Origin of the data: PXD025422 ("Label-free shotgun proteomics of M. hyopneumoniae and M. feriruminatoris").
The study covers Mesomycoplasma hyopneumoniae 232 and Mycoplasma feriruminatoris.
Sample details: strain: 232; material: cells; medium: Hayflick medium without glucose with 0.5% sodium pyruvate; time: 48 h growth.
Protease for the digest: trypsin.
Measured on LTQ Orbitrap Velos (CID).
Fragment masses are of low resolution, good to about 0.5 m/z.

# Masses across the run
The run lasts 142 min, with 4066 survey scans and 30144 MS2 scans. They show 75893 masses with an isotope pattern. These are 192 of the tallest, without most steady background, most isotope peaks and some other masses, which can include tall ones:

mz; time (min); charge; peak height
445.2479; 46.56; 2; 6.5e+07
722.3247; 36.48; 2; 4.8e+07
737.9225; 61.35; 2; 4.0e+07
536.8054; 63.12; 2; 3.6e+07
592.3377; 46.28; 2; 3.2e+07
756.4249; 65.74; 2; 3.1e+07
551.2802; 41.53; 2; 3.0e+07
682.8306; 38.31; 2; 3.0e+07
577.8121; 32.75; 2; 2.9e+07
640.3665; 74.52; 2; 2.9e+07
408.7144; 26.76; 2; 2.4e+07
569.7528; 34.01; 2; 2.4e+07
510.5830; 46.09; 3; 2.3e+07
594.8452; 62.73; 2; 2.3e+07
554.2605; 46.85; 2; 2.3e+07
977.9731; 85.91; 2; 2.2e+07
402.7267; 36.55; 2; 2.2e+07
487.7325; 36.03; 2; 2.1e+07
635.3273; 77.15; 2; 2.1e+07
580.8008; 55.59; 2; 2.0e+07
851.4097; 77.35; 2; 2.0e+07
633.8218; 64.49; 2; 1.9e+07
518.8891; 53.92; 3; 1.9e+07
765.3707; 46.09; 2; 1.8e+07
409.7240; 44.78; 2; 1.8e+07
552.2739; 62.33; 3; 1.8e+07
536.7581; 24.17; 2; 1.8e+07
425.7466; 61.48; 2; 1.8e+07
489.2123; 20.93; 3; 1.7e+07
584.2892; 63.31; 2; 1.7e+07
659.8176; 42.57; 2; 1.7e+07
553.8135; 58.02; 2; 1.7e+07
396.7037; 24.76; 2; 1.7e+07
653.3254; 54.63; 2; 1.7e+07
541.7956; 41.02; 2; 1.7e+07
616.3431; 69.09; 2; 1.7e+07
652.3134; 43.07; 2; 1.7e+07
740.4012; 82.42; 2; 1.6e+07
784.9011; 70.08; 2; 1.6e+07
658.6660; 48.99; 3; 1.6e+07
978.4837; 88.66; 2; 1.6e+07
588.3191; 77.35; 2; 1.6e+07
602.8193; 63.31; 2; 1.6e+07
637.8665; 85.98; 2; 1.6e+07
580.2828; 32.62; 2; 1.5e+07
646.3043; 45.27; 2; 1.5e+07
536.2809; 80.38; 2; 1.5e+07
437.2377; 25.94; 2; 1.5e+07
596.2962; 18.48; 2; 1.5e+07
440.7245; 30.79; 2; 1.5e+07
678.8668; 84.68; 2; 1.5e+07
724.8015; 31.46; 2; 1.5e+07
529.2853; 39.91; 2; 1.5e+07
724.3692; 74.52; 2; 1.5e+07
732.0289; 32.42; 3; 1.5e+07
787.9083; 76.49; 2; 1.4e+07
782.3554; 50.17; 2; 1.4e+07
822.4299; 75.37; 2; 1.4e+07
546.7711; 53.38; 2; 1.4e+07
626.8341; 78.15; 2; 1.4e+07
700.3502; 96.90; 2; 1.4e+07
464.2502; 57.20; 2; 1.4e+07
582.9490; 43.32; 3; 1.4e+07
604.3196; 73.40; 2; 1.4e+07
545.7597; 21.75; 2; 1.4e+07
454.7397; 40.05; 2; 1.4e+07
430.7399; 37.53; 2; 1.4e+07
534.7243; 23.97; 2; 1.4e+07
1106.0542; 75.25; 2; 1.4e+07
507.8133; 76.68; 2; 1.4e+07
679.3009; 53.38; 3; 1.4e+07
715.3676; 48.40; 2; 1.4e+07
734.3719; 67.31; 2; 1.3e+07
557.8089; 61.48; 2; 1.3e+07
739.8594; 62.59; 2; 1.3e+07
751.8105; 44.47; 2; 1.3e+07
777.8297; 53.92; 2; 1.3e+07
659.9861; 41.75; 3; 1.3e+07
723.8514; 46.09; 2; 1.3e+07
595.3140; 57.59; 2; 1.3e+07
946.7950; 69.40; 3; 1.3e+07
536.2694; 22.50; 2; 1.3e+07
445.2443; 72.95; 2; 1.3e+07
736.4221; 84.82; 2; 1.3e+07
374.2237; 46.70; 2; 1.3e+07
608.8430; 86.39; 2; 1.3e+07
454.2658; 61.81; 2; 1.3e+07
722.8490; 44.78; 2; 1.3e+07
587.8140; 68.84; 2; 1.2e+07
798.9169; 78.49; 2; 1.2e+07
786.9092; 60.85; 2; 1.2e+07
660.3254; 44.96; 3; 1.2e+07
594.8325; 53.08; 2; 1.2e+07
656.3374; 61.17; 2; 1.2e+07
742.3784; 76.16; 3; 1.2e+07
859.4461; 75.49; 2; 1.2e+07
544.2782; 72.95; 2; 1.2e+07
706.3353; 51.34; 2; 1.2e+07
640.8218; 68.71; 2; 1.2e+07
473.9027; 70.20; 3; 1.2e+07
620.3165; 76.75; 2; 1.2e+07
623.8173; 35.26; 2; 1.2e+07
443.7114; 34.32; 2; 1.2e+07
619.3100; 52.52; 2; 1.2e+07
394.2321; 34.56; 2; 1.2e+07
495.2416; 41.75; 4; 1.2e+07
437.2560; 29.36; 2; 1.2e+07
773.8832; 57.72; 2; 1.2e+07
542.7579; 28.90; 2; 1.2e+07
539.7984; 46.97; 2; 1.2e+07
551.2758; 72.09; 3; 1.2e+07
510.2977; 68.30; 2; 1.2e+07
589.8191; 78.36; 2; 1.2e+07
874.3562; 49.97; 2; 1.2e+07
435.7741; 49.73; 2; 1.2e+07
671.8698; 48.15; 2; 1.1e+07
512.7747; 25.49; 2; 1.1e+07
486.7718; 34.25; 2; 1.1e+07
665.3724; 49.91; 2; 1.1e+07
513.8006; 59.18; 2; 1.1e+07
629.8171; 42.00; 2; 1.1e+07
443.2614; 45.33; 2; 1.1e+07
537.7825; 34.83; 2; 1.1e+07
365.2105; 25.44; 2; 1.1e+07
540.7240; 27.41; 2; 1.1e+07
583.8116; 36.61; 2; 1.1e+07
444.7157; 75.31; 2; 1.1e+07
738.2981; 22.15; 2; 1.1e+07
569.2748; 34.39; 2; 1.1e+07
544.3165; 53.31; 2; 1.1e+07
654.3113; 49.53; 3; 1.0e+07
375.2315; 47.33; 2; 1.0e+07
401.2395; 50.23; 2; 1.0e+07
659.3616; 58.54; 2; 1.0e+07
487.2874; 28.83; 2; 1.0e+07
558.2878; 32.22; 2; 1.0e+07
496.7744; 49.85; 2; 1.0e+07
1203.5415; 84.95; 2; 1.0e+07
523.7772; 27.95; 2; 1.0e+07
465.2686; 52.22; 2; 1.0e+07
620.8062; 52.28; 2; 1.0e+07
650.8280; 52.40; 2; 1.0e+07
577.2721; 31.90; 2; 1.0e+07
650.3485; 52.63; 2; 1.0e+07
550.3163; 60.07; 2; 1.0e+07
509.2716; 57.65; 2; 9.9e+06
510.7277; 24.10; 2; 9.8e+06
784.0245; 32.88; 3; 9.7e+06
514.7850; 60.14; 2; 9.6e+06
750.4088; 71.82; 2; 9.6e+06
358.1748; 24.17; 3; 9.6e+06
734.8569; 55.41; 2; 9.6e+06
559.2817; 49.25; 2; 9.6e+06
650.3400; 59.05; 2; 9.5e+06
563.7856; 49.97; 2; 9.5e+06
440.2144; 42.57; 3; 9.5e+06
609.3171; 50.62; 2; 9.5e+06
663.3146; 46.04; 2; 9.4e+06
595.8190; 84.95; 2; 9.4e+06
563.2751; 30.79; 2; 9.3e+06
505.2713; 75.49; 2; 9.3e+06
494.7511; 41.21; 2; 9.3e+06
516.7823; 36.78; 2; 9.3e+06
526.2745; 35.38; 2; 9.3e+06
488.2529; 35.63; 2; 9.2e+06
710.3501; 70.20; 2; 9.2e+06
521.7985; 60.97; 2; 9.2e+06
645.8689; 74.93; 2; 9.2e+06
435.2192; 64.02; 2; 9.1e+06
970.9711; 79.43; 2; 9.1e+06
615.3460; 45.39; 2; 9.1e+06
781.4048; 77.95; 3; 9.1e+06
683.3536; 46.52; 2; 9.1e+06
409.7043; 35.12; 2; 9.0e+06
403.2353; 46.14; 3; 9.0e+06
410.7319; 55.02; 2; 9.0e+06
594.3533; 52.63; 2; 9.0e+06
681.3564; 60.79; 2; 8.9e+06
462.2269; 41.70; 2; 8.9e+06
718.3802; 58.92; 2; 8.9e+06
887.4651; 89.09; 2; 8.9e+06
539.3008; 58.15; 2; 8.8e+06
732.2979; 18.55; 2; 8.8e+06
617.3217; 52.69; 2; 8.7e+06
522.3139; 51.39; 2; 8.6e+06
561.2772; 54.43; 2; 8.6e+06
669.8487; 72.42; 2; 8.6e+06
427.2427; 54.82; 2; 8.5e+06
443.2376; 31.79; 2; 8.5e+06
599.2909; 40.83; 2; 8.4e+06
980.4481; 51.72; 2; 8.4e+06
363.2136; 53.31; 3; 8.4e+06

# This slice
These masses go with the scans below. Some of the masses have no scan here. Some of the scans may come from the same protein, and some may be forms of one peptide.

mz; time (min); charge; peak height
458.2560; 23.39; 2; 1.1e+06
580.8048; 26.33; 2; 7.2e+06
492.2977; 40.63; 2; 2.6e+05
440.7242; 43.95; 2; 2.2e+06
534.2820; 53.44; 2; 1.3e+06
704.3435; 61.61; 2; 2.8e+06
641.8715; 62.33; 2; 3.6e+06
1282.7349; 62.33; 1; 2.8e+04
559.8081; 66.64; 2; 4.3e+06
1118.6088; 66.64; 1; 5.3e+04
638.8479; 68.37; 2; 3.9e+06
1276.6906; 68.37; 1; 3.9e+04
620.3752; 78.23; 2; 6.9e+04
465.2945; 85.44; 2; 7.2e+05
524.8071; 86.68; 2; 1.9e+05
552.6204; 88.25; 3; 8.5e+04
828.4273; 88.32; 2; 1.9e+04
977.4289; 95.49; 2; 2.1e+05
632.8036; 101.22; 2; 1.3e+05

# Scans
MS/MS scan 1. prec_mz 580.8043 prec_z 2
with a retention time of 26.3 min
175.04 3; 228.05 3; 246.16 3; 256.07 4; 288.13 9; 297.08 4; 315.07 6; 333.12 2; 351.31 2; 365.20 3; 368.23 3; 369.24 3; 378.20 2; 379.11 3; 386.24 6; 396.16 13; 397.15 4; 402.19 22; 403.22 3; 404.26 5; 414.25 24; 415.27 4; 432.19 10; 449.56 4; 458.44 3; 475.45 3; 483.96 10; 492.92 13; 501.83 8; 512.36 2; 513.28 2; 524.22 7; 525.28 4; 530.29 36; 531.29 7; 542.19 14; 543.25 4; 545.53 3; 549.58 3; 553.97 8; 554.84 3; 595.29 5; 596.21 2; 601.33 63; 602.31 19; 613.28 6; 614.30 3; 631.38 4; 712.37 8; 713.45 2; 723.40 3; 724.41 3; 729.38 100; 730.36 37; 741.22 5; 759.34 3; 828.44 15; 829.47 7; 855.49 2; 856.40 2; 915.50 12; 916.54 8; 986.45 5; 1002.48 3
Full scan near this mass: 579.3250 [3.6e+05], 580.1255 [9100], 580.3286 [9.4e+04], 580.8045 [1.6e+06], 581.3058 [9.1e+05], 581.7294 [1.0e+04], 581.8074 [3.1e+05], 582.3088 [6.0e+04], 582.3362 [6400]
Fragment assignments: y_1 175.04 | y_2 288.13 | y_3 402.19 | y_4 530.29 | y_5 601.33 | y_6 729.38 | y_6 2+ 365.20 | y_7 828.44 | y_8 915.50 | y_9 1002.48 | y_9 2+ 501.83 | b_3 246.16 | b_4 333.12 | b_5 432.19 | b_7 631.38 | b_8 759.34 | b_10 986.45 | y_4-H2O 512.36 | y_6-NH3 712.37 | y_9-H2O 2+ 492.92 | b_3-H2O 228.05 | b_4-H2O 315.07 | b_5-H2O 414.25 | b_6-H2O 542.19 | b_7-H2O 613.28 | b_9-NH3 856.40 | y_3 isotope 403.22 | b_5-H2O isotope 415.27 | y_4 isotope 531.29 | y_5 isotope 602.31 | y_6-NH3 isotope 713.45 | y_6 isotope 730.36 | y_7 isotope 829.47 | y_8 isotope 916.54
Sequence: TGSSVQAQNIR, secure, 99%
Protein: ATP F0F1 synthase subunit alpha (FEF30_02985, A0ABD4SWP4, Mesomycoplasma hyopneumoniae)

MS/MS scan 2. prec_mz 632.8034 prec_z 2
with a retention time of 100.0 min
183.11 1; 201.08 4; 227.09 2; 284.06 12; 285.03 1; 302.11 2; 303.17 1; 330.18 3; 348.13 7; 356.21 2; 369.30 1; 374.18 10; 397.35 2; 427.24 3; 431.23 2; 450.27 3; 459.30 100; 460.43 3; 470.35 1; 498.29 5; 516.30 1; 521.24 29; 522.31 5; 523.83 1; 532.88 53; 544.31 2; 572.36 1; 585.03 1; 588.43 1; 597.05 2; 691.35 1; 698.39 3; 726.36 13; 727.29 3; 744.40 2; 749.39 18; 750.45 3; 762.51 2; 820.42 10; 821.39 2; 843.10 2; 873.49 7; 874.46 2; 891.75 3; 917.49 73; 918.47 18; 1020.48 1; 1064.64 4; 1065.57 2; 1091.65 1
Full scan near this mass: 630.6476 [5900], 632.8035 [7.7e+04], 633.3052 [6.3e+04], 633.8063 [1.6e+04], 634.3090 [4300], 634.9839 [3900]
Fragment assignments: y_2 227.09 | y_3 374.18 | y_4 521.24 | y_6 749.39 | y_7 820.42 | y_8 917.49 | y_8 2+ 459.30 | y_9 1064.64 | y_9 2+ 532.88 | b_2 201.08 | b_3 348.13 | b_5 516.30 | b_7 744.40 | y_8-H2O 2+ 450.27 | b_2-H2O 183.11 | b_3-H2O 330.18 | b_4-H2O 427.24 | b_5-H2O 498.29 | b_7-H2O 726.36 | b_8-H2O 873.49 | b_9-H2O 1020.48 | y_4 isotope 522.31 | b_7-H2O isotope 727.29 | y_6 isotope 750.45 | y_7 isotope 821.39 | b_8-H2O isotope 874.46 | y_8 isotope 918.47 | y_9 isotope 1065.57
Sequence: EAFPADIFFAH, secure, 99%
Protein: ATP F0F1 synthase subunit alpha (FEF30_02985, A0ABD4SWP4, Mesomycoplasma hyopneumoniae)

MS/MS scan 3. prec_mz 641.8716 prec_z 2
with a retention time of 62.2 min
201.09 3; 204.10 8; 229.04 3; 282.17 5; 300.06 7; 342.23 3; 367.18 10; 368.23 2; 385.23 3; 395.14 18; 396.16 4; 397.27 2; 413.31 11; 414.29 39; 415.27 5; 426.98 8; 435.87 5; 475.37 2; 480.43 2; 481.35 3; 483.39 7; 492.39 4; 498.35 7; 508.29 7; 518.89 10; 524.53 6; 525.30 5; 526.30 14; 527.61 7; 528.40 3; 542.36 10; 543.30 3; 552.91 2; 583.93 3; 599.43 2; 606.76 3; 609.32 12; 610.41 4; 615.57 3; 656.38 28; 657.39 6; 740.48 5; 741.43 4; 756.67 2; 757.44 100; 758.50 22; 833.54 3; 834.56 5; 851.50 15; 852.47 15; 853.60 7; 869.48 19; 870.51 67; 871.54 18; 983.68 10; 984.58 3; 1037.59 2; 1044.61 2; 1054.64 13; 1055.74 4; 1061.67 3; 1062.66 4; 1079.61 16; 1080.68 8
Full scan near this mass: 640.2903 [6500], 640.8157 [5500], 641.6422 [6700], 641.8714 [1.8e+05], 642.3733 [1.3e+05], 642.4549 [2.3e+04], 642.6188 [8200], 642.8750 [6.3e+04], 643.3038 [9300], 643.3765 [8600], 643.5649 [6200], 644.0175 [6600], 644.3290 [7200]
Fragment assignments: y_2 204.10 | y_4 414.29 | y_5 542.36 | y_6 656.38 | y_7 757.44 | y_8 870.51 | y_9 983.68 | y_9 2+ 492.39 | y_10 1054.64 | b_2 229.04 | b_4 413.31 | b_5 526.30 | b_7 741.43 | b_8 869.48 | b_10 1079.61 | y_7-NH3 740.48 | y_8-H2O 2+ 426.98 | y_10-NH3 1037.59 | y_10-H2O 2+ 518.89 | b_3-H2O 282.17 | b_4-H2O 395.14 | b_5-H2O 508.29 | b_6-H2O 609.32 | b_8-H2O 851.50 | b_10-H2O 1061.67 | b_10-NH3 1062.66 | a_2 201.09 | a_4 385.23 | a_5 498.35 | a_6 599.43 | b_8-NH3 or y_8-H2O 852.47 | b_4-H2O isotope 396.16 | y_4 isotope 415.27 | y_5 isotope 543.30 | b_6-H2O isotope 610.41 | y_6 isotope 657.39 | y_7 isotope 758.50 | y_8 isotope 871.54 | y_9 isotope 984.58 | y_10 isotope 1055.74 | b_10 isotope 1080.68
Sequence: EVALLTNQPIGK, secure, 99%
Protein: ATP F0F1 synthase subunit alpha (FEF30_02985, A0ABD4SWP4, Mesomycoplasma hyopneumoniae)

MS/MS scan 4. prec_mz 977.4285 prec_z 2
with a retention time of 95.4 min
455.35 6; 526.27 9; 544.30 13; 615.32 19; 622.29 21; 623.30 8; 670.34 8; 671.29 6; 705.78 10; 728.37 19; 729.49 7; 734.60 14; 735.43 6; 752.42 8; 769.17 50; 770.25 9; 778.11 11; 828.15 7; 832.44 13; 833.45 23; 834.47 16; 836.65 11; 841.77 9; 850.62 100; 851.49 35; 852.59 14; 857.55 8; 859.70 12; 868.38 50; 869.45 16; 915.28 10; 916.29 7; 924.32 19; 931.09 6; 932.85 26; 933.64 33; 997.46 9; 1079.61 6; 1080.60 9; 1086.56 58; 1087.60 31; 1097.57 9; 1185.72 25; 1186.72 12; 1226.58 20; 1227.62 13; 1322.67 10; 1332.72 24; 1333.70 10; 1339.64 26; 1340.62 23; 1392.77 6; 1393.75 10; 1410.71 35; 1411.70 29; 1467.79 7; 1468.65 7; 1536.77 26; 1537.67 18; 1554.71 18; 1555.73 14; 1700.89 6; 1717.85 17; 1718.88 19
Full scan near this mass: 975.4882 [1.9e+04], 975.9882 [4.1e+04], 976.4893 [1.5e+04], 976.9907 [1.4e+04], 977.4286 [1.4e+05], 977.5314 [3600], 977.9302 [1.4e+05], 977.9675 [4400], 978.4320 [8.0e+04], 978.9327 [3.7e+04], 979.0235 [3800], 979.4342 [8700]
Fragment assignments: y_5 544.30 | y_6 615.32 | y_7 728.37 | y_8 857.55 | y_10 1086.56 | y_11 1185.72 | y_12 1332.72 | b_5 622.29 | b_6 769.17 | b_7 868.38 | b_9 1097.57 | b_10 1226.58 | b_11 1339.64 | b_12 1410.71 | b_13 1467.79 | b_14 1554.71 | b_15 1717.85 | y_5-H2O 526.27 | b_6-NH3 752.42 | b_9-H2O 1079.61 | b_11-NH3 1322.67 | b_12-H2O 1392.77 | b_14-H2O 1536.77 | b_15-NH3 1700.89 | b_5 isotope 623.30 | y_7 isotope 729.49 | b_6 isotope 770.25 | b_7 isotope 869.45 | y_10 isotope 1087.60 | y_11 isotope 1186.72 | b_10 isotope 1227.62 | y_12 isotope 1333.70 | b_11 isotope 1340.62 | b_12 isotope 1411.70 | b_13 isotope 1468.65 | b_14 isotope 1555.73 | b_15 isotope 1718.88
Sequence: YTNNEFVDNELAGSYFA, secure, 99%
Protein: ATP F0F1 synthase subunit alpha (FEF30_02985, A0ABD4SWP4, Mesomycoplasma hyopneumoniae)

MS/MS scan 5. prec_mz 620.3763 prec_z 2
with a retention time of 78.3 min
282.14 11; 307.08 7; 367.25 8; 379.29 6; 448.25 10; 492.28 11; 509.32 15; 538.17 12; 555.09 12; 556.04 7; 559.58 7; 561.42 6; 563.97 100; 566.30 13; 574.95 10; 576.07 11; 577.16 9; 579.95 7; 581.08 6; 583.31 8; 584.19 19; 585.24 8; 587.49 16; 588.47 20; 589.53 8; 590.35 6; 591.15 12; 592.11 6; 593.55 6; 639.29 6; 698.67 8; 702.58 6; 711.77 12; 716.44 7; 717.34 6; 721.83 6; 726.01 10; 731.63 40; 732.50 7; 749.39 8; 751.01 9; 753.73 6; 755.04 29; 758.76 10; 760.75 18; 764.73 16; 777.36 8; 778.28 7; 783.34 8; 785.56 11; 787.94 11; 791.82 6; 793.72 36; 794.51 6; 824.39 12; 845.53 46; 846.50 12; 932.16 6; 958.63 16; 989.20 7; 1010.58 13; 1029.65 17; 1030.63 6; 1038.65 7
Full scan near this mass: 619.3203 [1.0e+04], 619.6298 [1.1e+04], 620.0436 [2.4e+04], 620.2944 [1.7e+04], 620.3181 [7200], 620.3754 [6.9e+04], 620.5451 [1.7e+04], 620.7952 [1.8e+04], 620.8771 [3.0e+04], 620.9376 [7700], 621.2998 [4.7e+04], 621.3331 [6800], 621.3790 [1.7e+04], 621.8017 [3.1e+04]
Fragment assignments: y_4 448.25 | y_5 561.42 | y_7 731.63 | y_8 845.53 | y_9 958.63 | y_10 1029.65 | y_11 2+ 563.97 | b_3 282.14 | b_5 509.32 | b_5-NH3 492.28 | a_4 367.25 | y_7 isotope 732.50 | y_8 isotope 846.50 | y_10 isotope 1030.63
Sequence: IPAINIGLSVSR, secure, 99%
Protein: ATP F0F1 synthase subunit alpha (FEF30_02985, A0ABD4SWP4, Mesomycoplasma hyopneumoniae)

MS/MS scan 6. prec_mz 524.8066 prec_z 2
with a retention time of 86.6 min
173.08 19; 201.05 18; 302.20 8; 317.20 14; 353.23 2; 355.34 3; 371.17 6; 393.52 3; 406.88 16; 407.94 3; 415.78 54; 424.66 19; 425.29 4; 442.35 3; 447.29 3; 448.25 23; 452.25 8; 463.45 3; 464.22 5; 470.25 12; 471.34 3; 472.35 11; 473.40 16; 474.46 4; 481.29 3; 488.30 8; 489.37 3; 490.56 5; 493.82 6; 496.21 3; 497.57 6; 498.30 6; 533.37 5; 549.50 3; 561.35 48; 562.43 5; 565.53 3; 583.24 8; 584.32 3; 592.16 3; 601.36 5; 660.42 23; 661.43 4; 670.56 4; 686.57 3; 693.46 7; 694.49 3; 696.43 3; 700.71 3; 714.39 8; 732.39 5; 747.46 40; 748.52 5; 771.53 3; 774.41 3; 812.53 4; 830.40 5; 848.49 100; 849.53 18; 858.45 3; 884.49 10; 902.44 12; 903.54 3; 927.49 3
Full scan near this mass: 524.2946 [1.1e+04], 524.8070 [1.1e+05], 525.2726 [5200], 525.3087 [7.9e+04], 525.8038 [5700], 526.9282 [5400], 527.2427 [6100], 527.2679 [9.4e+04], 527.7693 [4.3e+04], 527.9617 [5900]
Fragment assignments: y_3 317.20 | y_4 448.25 | y_5 561.35 | y_6 660.42 | y_7 747.46 | y_8 848.49 | y_8 2+ 424.66 | y_9 2+ 481.29 | b_2 201.05 | b_3 302.20 | b_5 488.30 | b_6 601.36 | b_7 732.39 | b_9 902.44 | y_8-H2O 830.40 | y_8-H2O 2+ 415.78 | y_9-H2O 2+ 472.35 | b_4-H2O 371.17 | b_5-H2O 470.25 | b_7-H2O 714.39 | b_9-H2O 884.49 | a_2 173.08 | b_5-H2O isotope 471.34 | b_5 isotope 489.37 | y_5 isotope 562.43 | y_6 isotope 661.43 | y_7 isotope 748.52 | y_8 isotope 849.53 | b_9 isotope 903.54
Sequence: SLTSVLMGIK, secure, 99%
Protein: ATP F0F1 synthase subunit alpha (FEF30_02985, A0ABD4SWP4, Mesomycoplasma hyopneumoniae)

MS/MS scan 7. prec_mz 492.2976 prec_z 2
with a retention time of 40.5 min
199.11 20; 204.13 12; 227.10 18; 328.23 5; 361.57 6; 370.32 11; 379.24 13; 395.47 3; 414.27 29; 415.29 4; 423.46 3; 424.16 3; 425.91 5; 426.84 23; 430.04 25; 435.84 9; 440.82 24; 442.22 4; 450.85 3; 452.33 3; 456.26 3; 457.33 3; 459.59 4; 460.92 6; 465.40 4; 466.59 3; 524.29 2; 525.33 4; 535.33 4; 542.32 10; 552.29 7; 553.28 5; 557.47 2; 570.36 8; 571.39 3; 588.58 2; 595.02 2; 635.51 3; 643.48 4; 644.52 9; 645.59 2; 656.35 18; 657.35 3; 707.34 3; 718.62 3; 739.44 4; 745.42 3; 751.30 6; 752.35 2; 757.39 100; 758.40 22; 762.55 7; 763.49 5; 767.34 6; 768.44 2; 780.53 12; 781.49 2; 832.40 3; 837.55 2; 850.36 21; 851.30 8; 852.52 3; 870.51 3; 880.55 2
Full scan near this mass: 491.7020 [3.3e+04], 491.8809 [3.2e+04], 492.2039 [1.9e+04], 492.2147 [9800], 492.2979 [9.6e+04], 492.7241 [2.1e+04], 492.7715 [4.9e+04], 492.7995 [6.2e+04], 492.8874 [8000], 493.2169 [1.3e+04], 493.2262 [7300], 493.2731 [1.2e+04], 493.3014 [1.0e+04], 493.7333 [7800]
Against scan 3, the neutral mass is about 299.15 Da lighter. Shared peaks include scan 3's y_2, y_4, y_5, y_6, y_7 and y_8. Shifted by that mass: that scan's b_5 to 227.10 (b_2 here), b_7 to 442.22 (b_4 here), b_8 to 570.36 (b_5 here), b_10 to 780.53 (b_7 here).
Fragment assignments: y_2 204.13 | y_4 414.27 | y_5 542.32 | y_6 656.35 | y_7 757.39 | y_7 2+ 379.24 | y_8 870.51 | y_8 2+ 435.84 | b_2 227.10 | b_3 328.23 | b_4 442.22 | b_5 570.36 | b_7 780.53 | b_8 837.55 | y_5-H2O 524.29 | y_5-NH3 525.33 | y_7-H2O 739.44 | y_7-H2O 2+ 370.32 | y_8-H2O 2+ 426.84 | b_4-H2O 424.16 | b_5-H2O 552.29 | a_2 199.11 | y_4 isotope 415.29 | b_5 isotope 571.39 | y_6 isotope 657.35 | y_7 isotope 758.40 | b_7 isotope 781.49
Sequence: LLTNQPIGK, secure, 99%
Protein: ATP F0F1 synthase subunit alpha (FEF30_02985, A0ABD4SWP4, Mesomycoplasma hyopneumoniae)

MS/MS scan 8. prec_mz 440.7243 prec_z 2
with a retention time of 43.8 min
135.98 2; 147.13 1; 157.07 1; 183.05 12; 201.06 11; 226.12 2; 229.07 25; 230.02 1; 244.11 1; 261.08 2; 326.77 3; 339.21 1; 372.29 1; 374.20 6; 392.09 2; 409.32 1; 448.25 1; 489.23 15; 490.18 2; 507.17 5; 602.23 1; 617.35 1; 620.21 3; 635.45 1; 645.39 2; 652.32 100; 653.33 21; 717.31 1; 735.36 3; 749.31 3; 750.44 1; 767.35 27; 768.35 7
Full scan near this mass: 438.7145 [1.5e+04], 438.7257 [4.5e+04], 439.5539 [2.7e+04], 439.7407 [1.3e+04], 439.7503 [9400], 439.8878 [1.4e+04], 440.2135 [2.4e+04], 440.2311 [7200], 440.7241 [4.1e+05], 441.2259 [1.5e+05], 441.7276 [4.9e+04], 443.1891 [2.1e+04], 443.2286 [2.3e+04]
Fragment assignments: y_2 261.08 | y_4 489.23 | y_5 652.32 | y_5 2+ 326.77 | y_6 767.35 | b_2 229.07 | b_3 392.09 | b_4 507.17 | b_5 620.21 | y_6-H2O 749.31 | a_2 201.06 | y_5 isotope 653.33 | y_6-H2O isotope 750.44 | y_6 isotope 768.35
Sequence: LDYDLNK, secure, 99%
Protein: ATP F0F1 synthase subunit alpha (FEF30_02985, A0ABD4SWP4, Mesomycoplasma hyopneumoniae)

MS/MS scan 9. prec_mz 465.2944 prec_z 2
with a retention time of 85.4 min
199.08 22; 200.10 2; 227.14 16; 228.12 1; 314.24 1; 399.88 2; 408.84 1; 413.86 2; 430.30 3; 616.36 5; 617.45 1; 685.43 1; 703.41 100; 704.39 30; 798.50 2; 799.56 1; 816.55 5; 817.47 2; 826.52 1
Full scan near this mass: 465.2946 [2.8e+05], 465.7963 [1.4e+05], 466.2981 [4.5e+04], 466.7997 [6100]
Fragment assignments: y_4 430.30 | y_5 616.36 | y_6 703.41 | y_7 816.55 | b_2 227.14 | b_3 314.24 | y_6-H2O 685.43 | y_7-H2O 798.50 | a_2 199.08 | y_5 isotope 617.45 | y_6 isotope 704.39 | y_7 isotope 817.47
Sequence: IISWGLLK, secure, 99%
Protein: ATP F0F1 synthase subunit alpha (FEF30_02985, A0ABD4SWP4, Mesomycoplasma hyopneumoniae)

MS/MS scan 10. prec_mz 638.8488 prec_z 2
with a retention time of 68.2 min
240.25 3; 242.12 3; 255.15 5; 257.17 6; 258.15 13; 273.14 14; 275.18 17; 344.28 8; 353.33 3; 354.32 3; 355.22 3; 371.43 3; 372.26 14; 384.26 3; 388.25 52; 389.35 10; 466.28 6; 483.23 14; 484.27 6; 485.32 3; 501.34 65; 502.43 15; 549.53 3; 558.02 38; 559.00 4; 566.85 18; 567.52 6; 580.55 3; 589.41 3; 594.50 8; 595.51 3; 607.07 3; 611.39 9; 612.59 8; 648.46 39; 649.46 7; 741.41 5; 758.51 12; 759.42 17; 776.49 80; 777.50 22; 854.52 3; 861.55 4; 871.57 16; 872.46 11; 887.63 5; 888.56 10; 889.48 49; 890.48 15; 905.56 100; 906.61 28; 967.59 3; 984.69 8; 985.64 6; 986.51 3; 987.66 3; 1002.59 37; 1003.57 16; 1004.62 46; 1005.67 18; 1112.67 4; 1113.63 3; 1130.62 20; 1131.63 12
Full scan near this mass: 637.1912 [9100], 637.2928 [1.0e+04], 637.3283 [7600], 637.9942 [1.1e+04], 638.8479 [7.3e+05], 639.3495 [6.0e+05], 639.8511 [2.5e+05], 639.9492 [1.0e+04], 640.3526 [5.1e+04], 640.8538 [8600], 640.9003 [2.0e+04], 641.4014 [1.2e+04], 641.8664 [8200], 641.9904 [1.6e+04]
Fragment assignments: y_2 275.18 | y_3 388.25 | y_4 501.34 | y_5 648.46 | y_6 776.49 | y_7 905.56 | y_8 1004.62 | y_9 2+ 566.85 | b_3 273.14 | b_4 372.26 | b_8 889.48 | b_9 1002.59 | b_10 1130.62 | y_2-H2O 257.17 | y_2-NH3 258.15 | y_7-H2O 887.63 | y_7-NH3 888.56 | y_8-NH3 987.66 | y_9-H2O 2+ 558.02 | b_3-H2O 255.15 | b_4-H2O 354.32 | b_5-H2O 483.23 | b_6-H2O 611.39 | b_10-H2O 1112.67 | a_4 344.28 | a_8 861.55 | y_6-H2O or b_7-H2O 758.51 | b_7-NH3 or y_6-NH3 759.42 | y_3 isotope 389.35 | y_4 isotope 502.43 | y_5 isotope 649.46 | y_6 isotope 777.50 | b_8 isotope 890.48 | y_7 isotope 906.61 | b_9 isotope 1003.57 | y_8 isotope 1005.67 | b_10 isotope 1131.63
Sequence: GSQVEQFLIQK, secure, 99%
Protein: ATP F0F1 synthase subunit alpha (FEF30_02985, A0ABD4SWP4, Mesomycoplasma hyopneumoniae)

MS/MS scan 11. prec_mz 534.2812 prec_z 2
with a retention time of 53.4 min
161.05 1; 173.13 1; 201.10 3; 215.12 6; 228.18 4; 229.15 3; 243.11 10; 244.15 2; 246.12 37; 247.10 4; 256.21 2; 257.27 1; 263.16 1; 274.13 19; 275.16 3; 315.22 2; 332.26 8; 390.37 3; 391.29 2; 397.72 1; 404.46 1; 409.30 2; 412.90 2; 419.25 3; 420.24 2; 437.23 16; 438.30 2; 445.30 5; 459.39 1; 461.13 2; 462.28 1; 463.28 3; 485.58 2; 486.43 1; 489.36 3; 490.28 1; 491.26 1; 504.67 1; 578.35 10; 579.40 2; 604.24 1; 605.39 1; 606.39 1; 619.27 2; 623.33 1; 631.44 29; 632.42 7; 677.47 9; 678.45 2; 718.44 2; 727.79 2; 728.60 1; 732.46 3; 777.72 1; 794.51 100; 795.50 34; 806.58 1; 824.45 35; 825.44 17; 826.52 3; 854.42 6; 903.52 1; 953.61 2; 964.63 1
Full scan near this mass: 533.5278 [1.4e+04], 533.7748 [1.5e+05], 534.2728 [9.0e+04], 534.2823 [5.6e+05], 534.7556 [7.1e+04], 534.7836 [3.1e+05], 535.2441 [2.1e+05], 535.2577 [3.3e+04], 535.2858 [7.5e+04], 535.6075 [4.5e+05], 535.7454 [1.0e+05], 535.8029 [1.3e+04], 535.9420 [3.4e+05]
Fragment assignments: y_2 275.16 | y_3 332.26 | y_4 445.30 | y_6 631.44 | y_7 794.51 | b_2 274.13 | b_3 437.23 | b_2-H2O 256.21 | b_3-H2O 419.25 | b_6-H2O 718.44 | a_2 246.12 | a_3 409.30 | b_3 isotope 438.30 | y_6 isotope 632.42 | y_7 isotope 795.50
Sequence: C[+57.0215]IYVSIGQK, probable, 85%
Protein: ATP F0F1 synthase subunit alpha (FEF30_02985, A0ABD4SWP4, Mesomycoplasma hyopneumoniae)

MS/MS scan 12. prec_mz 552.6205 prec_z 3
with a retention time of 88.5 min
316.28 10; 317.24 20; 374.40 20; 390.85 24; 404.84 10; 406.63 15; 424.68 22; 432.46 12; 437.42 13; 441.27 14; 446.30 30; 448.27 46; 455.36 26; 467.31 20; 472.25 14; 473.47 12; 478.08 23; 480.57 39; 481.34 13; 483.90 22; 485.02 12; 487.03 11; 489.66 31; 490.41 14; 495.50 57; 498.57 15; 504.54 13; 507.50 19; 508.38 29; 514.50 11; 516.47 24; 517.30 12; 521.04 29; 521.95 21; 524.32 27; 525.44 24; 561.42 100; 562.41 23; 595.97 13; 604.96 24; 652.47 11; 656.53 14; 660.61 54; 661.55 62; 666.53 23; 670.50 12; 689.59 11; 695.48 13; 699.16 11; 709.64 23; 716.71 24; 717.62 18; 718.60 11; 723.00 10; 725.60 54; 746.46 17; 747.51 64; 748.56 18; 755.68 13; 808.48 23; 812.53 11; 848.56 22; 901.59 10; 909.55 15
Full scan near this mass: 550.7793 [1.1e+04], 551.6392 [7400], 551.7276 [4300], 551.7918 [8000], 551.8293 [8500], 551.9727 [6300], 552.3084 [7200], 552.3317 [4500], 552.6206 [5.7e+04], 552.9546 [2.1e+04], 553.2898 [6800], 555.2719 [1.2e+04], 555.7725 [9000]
Against scan 6, this peptide measures about 607.24 Da heavier. Shared peaks include that scan's y_3, y_4, y_5, y_6, y_7 and y_8. Shifted by that mass: scan 6's b_2 to 808.48 (b_7 here), b_3 to 909.55 (b_8 here).
Fragment assignments: y_3 317.24 | y_4 448.27 | y_5 561.42 | y_6 660.61 | y_7 747.51 | y_7 2+ 374.40 | y_8 848.56 | b_7 808.48 | b_7 2+ 404.84 | b_8 909.55 | b_8 2+ 455.36 | b_11 2+ 604.96 | b_12 2+ 670.50 | b_13 2+ 699.16 | b_14 2+ 755.68 | b_12-H2O 2+ 661.55 | y_5 isotope 562.41 | y_7 isotope 748.56
Sequence: GYSHYSLTSVLMGIK, secure, 99%
Protein: ATP F0F1 synthase subunit alpha (FEF30_02985, A0ABD4SWP4, Mesomycoplasma hyopneumoniae)

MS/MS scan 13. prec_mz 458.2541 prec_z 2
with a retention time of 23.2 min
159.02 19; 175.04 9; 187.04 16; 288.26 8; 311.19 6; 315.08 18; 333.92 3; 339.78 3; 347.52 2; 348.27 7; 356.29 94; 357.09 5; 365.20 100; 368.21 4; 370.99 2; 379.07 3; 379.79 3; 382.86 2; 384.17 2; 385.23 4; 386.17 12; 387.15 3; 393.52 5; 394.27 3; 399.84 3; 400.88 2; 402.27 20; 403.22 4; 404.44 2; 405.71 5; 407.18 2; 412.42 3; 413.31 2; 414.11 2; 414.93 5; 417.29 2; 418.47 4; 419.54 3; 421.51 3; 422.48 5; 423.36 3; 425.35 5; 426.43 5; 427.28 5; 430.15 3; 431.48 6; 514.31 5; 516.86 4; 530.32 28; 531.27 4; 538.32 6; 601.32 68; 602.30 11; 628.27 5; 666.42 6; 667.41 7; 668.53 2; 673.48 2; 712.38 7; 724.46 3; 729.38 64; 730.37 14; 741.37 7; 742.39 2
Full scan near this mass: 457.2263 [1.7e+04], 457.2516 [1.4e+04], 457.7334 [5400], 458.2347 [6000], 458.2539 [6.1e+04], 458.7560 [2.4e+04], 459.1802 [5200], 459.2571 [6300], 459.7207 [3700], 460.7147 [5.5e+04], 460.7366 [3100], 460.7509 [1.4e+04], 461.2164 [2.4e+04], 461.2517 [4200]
Against scan 1, the neutral mass is about 245.10 Da lighter. Shared peaks include scan 1's y_1, y_2, y_3, y_4, y_5, y_6 and y_6 2+. Shifted by that mass: that scan's b_5 to 187.04 (b_2 here), b_7 to 386.17 (b_4 here), b_8 to 514.31 (b_5 here), b_10 to 741.37 (b_7 here).
Fragment assignments: y_1 175.04 | y_2 288.26 | y_3 402.27 | y_4 530.32 | y_5 601.32 | y_6 729.38 | y_6 2+ 365.20 | b_2 187.04 | b_3 315.08 | b_4 386.17 | b_5 514.31 | b_6 628.27 | b_7 741.37 | y_3-H2O 384.17 | y_3-NH3 385.23 | y_6-NH3 712.38 | b_4-H2O 368.21 | a_2 159.02 | b_4 isotope 387.15 | y_3 isotope 403.22 | y_4 isotope 531.27 | y_5 isotope 602.30 | y_6 isotope 730.37 | b_7 isotope 742.39
Sequence: SVQAQNIR, secure, 99%
Protein: ATP F0F1 synthase subunit alpha (FEF30_02985, A0ABD4SWP4, Mesomycoplasma hyopneumoniae)

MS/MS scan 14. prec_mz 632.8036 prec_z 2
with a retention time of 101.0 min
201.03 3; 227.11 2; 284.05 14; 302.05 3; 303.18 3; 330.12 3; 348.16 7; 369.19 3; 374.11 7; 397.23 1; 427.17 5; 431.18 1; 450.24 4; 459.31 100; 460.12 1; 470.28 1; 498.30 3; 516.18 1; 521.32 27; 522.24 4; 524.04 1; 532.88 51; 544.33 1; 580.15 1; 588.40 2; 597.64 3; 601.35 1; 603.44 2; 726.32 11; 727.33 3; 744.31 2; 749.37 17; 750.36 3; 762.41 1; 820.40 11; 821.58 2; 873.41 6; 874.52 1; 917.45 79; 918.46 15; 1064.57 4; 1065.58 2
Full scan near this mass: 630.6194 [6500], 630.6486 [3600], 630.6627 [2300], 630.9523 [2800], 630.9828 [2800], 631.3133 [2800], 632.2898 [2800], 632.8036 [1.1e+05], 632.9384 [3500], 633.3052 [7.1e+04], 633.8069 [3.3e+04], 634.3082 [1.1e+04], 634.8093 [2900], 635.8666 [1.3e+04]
The same precursor as scan 2. Recurring here: that scan's y_3, y_4, y_6, y_7, y_8, y_8 2+, y_9 and y_9 2+.
Fragment assignments: y_2 227.11 | y_3 374.11 | y_4 521.32 | y_6 749.37 | y_7 820.40 | y_8 917.45 | y_8 2+ 459.31 | y_9 1064.57 | y_9 2+ 532.88 | b_2 201.03 | b_3 348.16 | b_7 744.31 | y_8-H2O 2+ 450.24 | b_3-H2O 330.12 | b_4-H2O 427.17 | b_5-H2O 498.30 | b_7-H2O 726.32 | b_8-H2O 873.41 | y_4 isotope 522.24 | b_7-H2O isotope 727.33 | y_6 isotope 750.36 | y_7 isotope 821.58 | b_8-H2O isotope 874.52 | y_8 isotope 918.46 | y_9 isotope 1065.58
Sequence: EAFPADIFFAH, secure, 99%
Protein: ATP F0F1 synthase subunit alpha (FEF30_02985, A0ABD4SWP4, Mesomycoplasma hyopneumoniae)

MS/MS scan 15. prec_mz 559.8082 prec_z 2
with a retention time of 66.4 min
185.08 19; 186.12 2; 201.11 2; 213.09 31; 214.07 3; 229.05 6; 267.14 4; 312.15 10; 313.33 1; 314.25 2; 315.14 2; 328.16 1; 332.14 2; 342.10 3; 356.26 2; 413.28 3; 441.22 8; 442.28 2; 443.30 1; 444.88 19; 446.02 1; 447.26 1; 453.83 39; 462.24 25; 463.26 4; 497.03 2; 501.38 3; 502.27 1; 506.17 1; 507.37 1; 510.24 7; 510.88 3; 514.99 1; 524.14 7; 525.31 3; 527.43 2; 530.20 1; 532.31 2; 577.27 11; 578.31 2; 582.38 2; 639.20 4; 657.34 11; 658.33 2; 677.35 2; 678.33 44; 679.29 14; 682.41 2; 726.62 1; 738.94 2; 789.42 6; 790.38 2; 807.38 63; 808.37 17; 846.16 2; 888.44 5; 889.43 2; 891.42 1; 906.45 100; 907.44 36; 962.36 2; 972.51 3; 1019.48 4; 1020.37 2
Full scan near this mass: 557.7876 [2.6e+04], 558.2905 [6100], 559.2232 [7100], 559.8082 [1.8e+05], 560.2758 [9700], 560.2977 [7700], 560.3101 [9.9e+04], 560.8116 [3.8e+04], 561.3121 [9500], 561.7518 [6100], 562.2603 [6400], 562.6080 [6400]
Fragment assignments: y_4 462.24 | y_5 577.27 | y_6 678.33 | y_7 807.38 | y_8 906.45 | y_8 2+ 453.83 | y_9 1019.48 | y_9 2+ 510.24 | b_2 213.09 | b_3 312.15 | b_4 441.22 | b_6 657.34 | b_9 972.51 | y_7-H2O 789.42 | y_8-H2O 888.44 | y_8-H2O 2+ 444.88 | y_9-H2O 2+ 501.38 | b_5-H2O 524.14 | b_6-H2O 639.20 | a_2 185.08 | a_4 413.28 | b_4 isotope 442.28 | y_4 isotope 463.26 | y_5 isotope 578.31 | b_6 isotope 658.33 | y_6 isotope 679.29 | y_7 isotope 808.37 | y_8 isotope 907.44 | y_9 isotope 1020.37
Sequence: VLVETDPFAK, secure, 99%
Protein: ATP F0F1 synthase subunit alpha (FEF30_02985, A0ABD4SWP4, Mesomycoplasma hyopneumoniae)

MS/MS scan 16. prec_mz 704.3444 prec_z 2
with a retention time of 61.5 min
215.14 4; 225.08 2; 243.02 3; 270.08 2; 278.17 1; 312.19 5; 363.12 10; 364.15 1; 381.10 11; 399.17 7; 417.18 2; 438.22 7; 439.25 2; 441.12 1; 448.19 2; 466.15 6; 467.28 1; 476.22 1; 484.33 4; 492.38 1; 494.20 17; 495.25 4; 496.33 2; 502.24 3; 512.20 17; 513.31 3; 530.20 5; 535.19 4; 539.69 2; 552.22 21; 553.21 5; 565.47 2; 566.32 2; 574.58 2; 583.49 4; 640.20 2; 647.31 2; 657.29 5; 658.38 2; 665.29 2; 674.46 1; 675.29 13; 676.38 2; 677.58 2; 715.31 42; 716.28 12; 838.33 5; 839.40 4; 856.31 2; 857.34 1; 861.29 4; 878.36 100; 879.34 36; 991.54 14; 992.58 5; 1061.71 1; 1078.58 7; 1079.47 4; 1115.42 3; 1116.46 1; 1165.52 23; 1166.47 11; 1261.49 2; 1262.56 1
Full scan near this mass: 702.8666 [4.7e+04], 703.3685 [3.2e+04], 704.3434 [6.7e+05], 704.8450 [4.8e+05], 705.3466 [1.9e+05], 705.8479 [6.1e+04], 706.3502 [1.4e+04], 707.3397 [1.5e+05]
Fragment assignments: y_3 438.22 | y_4 552.22 | y_5 715.31 | y_6 878.36 | y_7 991.54 | y_8 1078.58 | y_9 1165.52 | y_9 2+ 583.49 | b_2 243.02 | b_4 417.18 | b_5 530.20 | y_4-NH3 535.19 | y_6-NH3 861.29 | b_3-H2O 312.19 | b_4-H2O 399.17 | b_5-H2O 512.20 | b_6-H2O 675.29 | b_7-H2O 838.33 | b_9-H2O 1115.42 | a_2 215.14 | a_5 502.24 | a_6 665.29 | y_3 isotope 439.25 | b_5-H2O isotope 513.31 | y_4 isotope 553.21 | b_6-H2O isotope 676.38 | y_5 isotope 716.28 | y_6 isotope 879.34 | y_7 isotope 992.58 | y_8 isotope 1079.47 | y_9 isotope 1166.47
Sequence: EISSLYYNYQK, secure, 99%
Protein: ATP F0F1 synthase subunit alpha (FEF30_02985, A0ABD4SWP4, Mesomycoplasma hyopneumoniae)

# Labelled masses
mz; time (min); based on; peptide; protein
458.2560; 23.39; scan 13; SVQAQNIR; ATP F0F1 synthase subunit alpha (A0ABD4SWP4)
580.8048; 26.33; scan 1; TGSSVQAQNIR; ATP F0F1 synthase subunit alpha (A0ABD4SWP4)
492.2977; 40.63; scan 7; LLTNQPIGK; ATP F0F1 synthase subunit alpha (A0ABD4SWP4)
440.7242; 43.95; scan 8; LDYDLNK; ATP F0F1 synthase subunit alpha (A0ABD4SWP4)
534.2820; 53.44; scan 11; C[+57.0215]IYVSIGQK; ATP F0F1 synthase subunit alpha (A0ABD4SWP4)
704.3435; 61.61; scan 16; EISSLYYNYQK; ATP F0F1 synthase subunit alpha (A0ABD4SWP4)
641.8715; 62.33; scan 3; EVALLTNQPIGK; ATP F0F1 synthase subunit alpha (A0ABD4SWP4)
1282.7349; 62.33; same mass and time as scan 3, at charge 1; EVALLTNQPIGK; ATP F0F1 synthase subunit alpha (A0ABD4SWP4)
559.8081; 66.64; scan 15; VLVETDPFAK; ATP F0F1 synthase subunit alpha (A0ABD4SWP4)
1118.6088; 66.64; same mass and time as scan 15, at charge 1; VLVETDPFAK; ATP F0F1 synthase subunit alpha (A0ABD4SWP4)
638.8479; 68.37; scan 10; GSQVEQFLIQK; ATP F0F1 synthase subunit alpha (A0ABD4SWP4)
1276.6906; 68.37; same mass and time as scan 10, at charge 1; GSQVEQFLIQK; ATP F0F1 synthase subunit alpha (A0ABD4SWP4)
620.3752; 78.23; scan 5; IPAINIGLSVSR; ATP F0F1 synthase subunit alpha (A0ABD4SWP4)
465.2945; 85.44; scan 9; IISWGLLK; ATP F0F1 synthase subunit alpha (A0ABD4SWP4)
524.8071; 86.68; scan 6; SLTSVLMGIK; ATP F0F1 synthase subunit alpha (A0ABD4SWP4)
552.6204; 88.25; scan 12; GYSHYSLTSVLMGIK; ATP F0F1 synthase subunit alpha (A0ABD4SWP4)
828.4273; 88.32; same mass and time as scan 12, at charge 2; GYSHYSLTSVLMGIK; ATP F0F1 synthase subunit alpha (A0ABD4SWP4)
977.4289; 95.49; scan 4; YTNNEFVDNELAGSYFA; ATP F0F1 synthase subunit alpha (A0ABD4SWP4)
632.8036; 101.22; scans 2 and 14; EAFPADIFFAH; ATP F0F1 synthase subunit alpha (A0ABD4SWP4)

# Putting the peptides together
- Scans 1, 2, 3, 4, 5, 6, 7, 8, 9, 10, 11, 12, 13, 14, 15 and 16: 15 peptides of ATP F0F1 synthase subunit alpha (FEF30_02985, A0ABD4SWP4, Mesomycoplasma hyopneumoniae). These scans cover residues 173-181, 250-272, 329-351, 356-366, 376-382, 391-424, 438-447 and 453-469 of its 512 residues.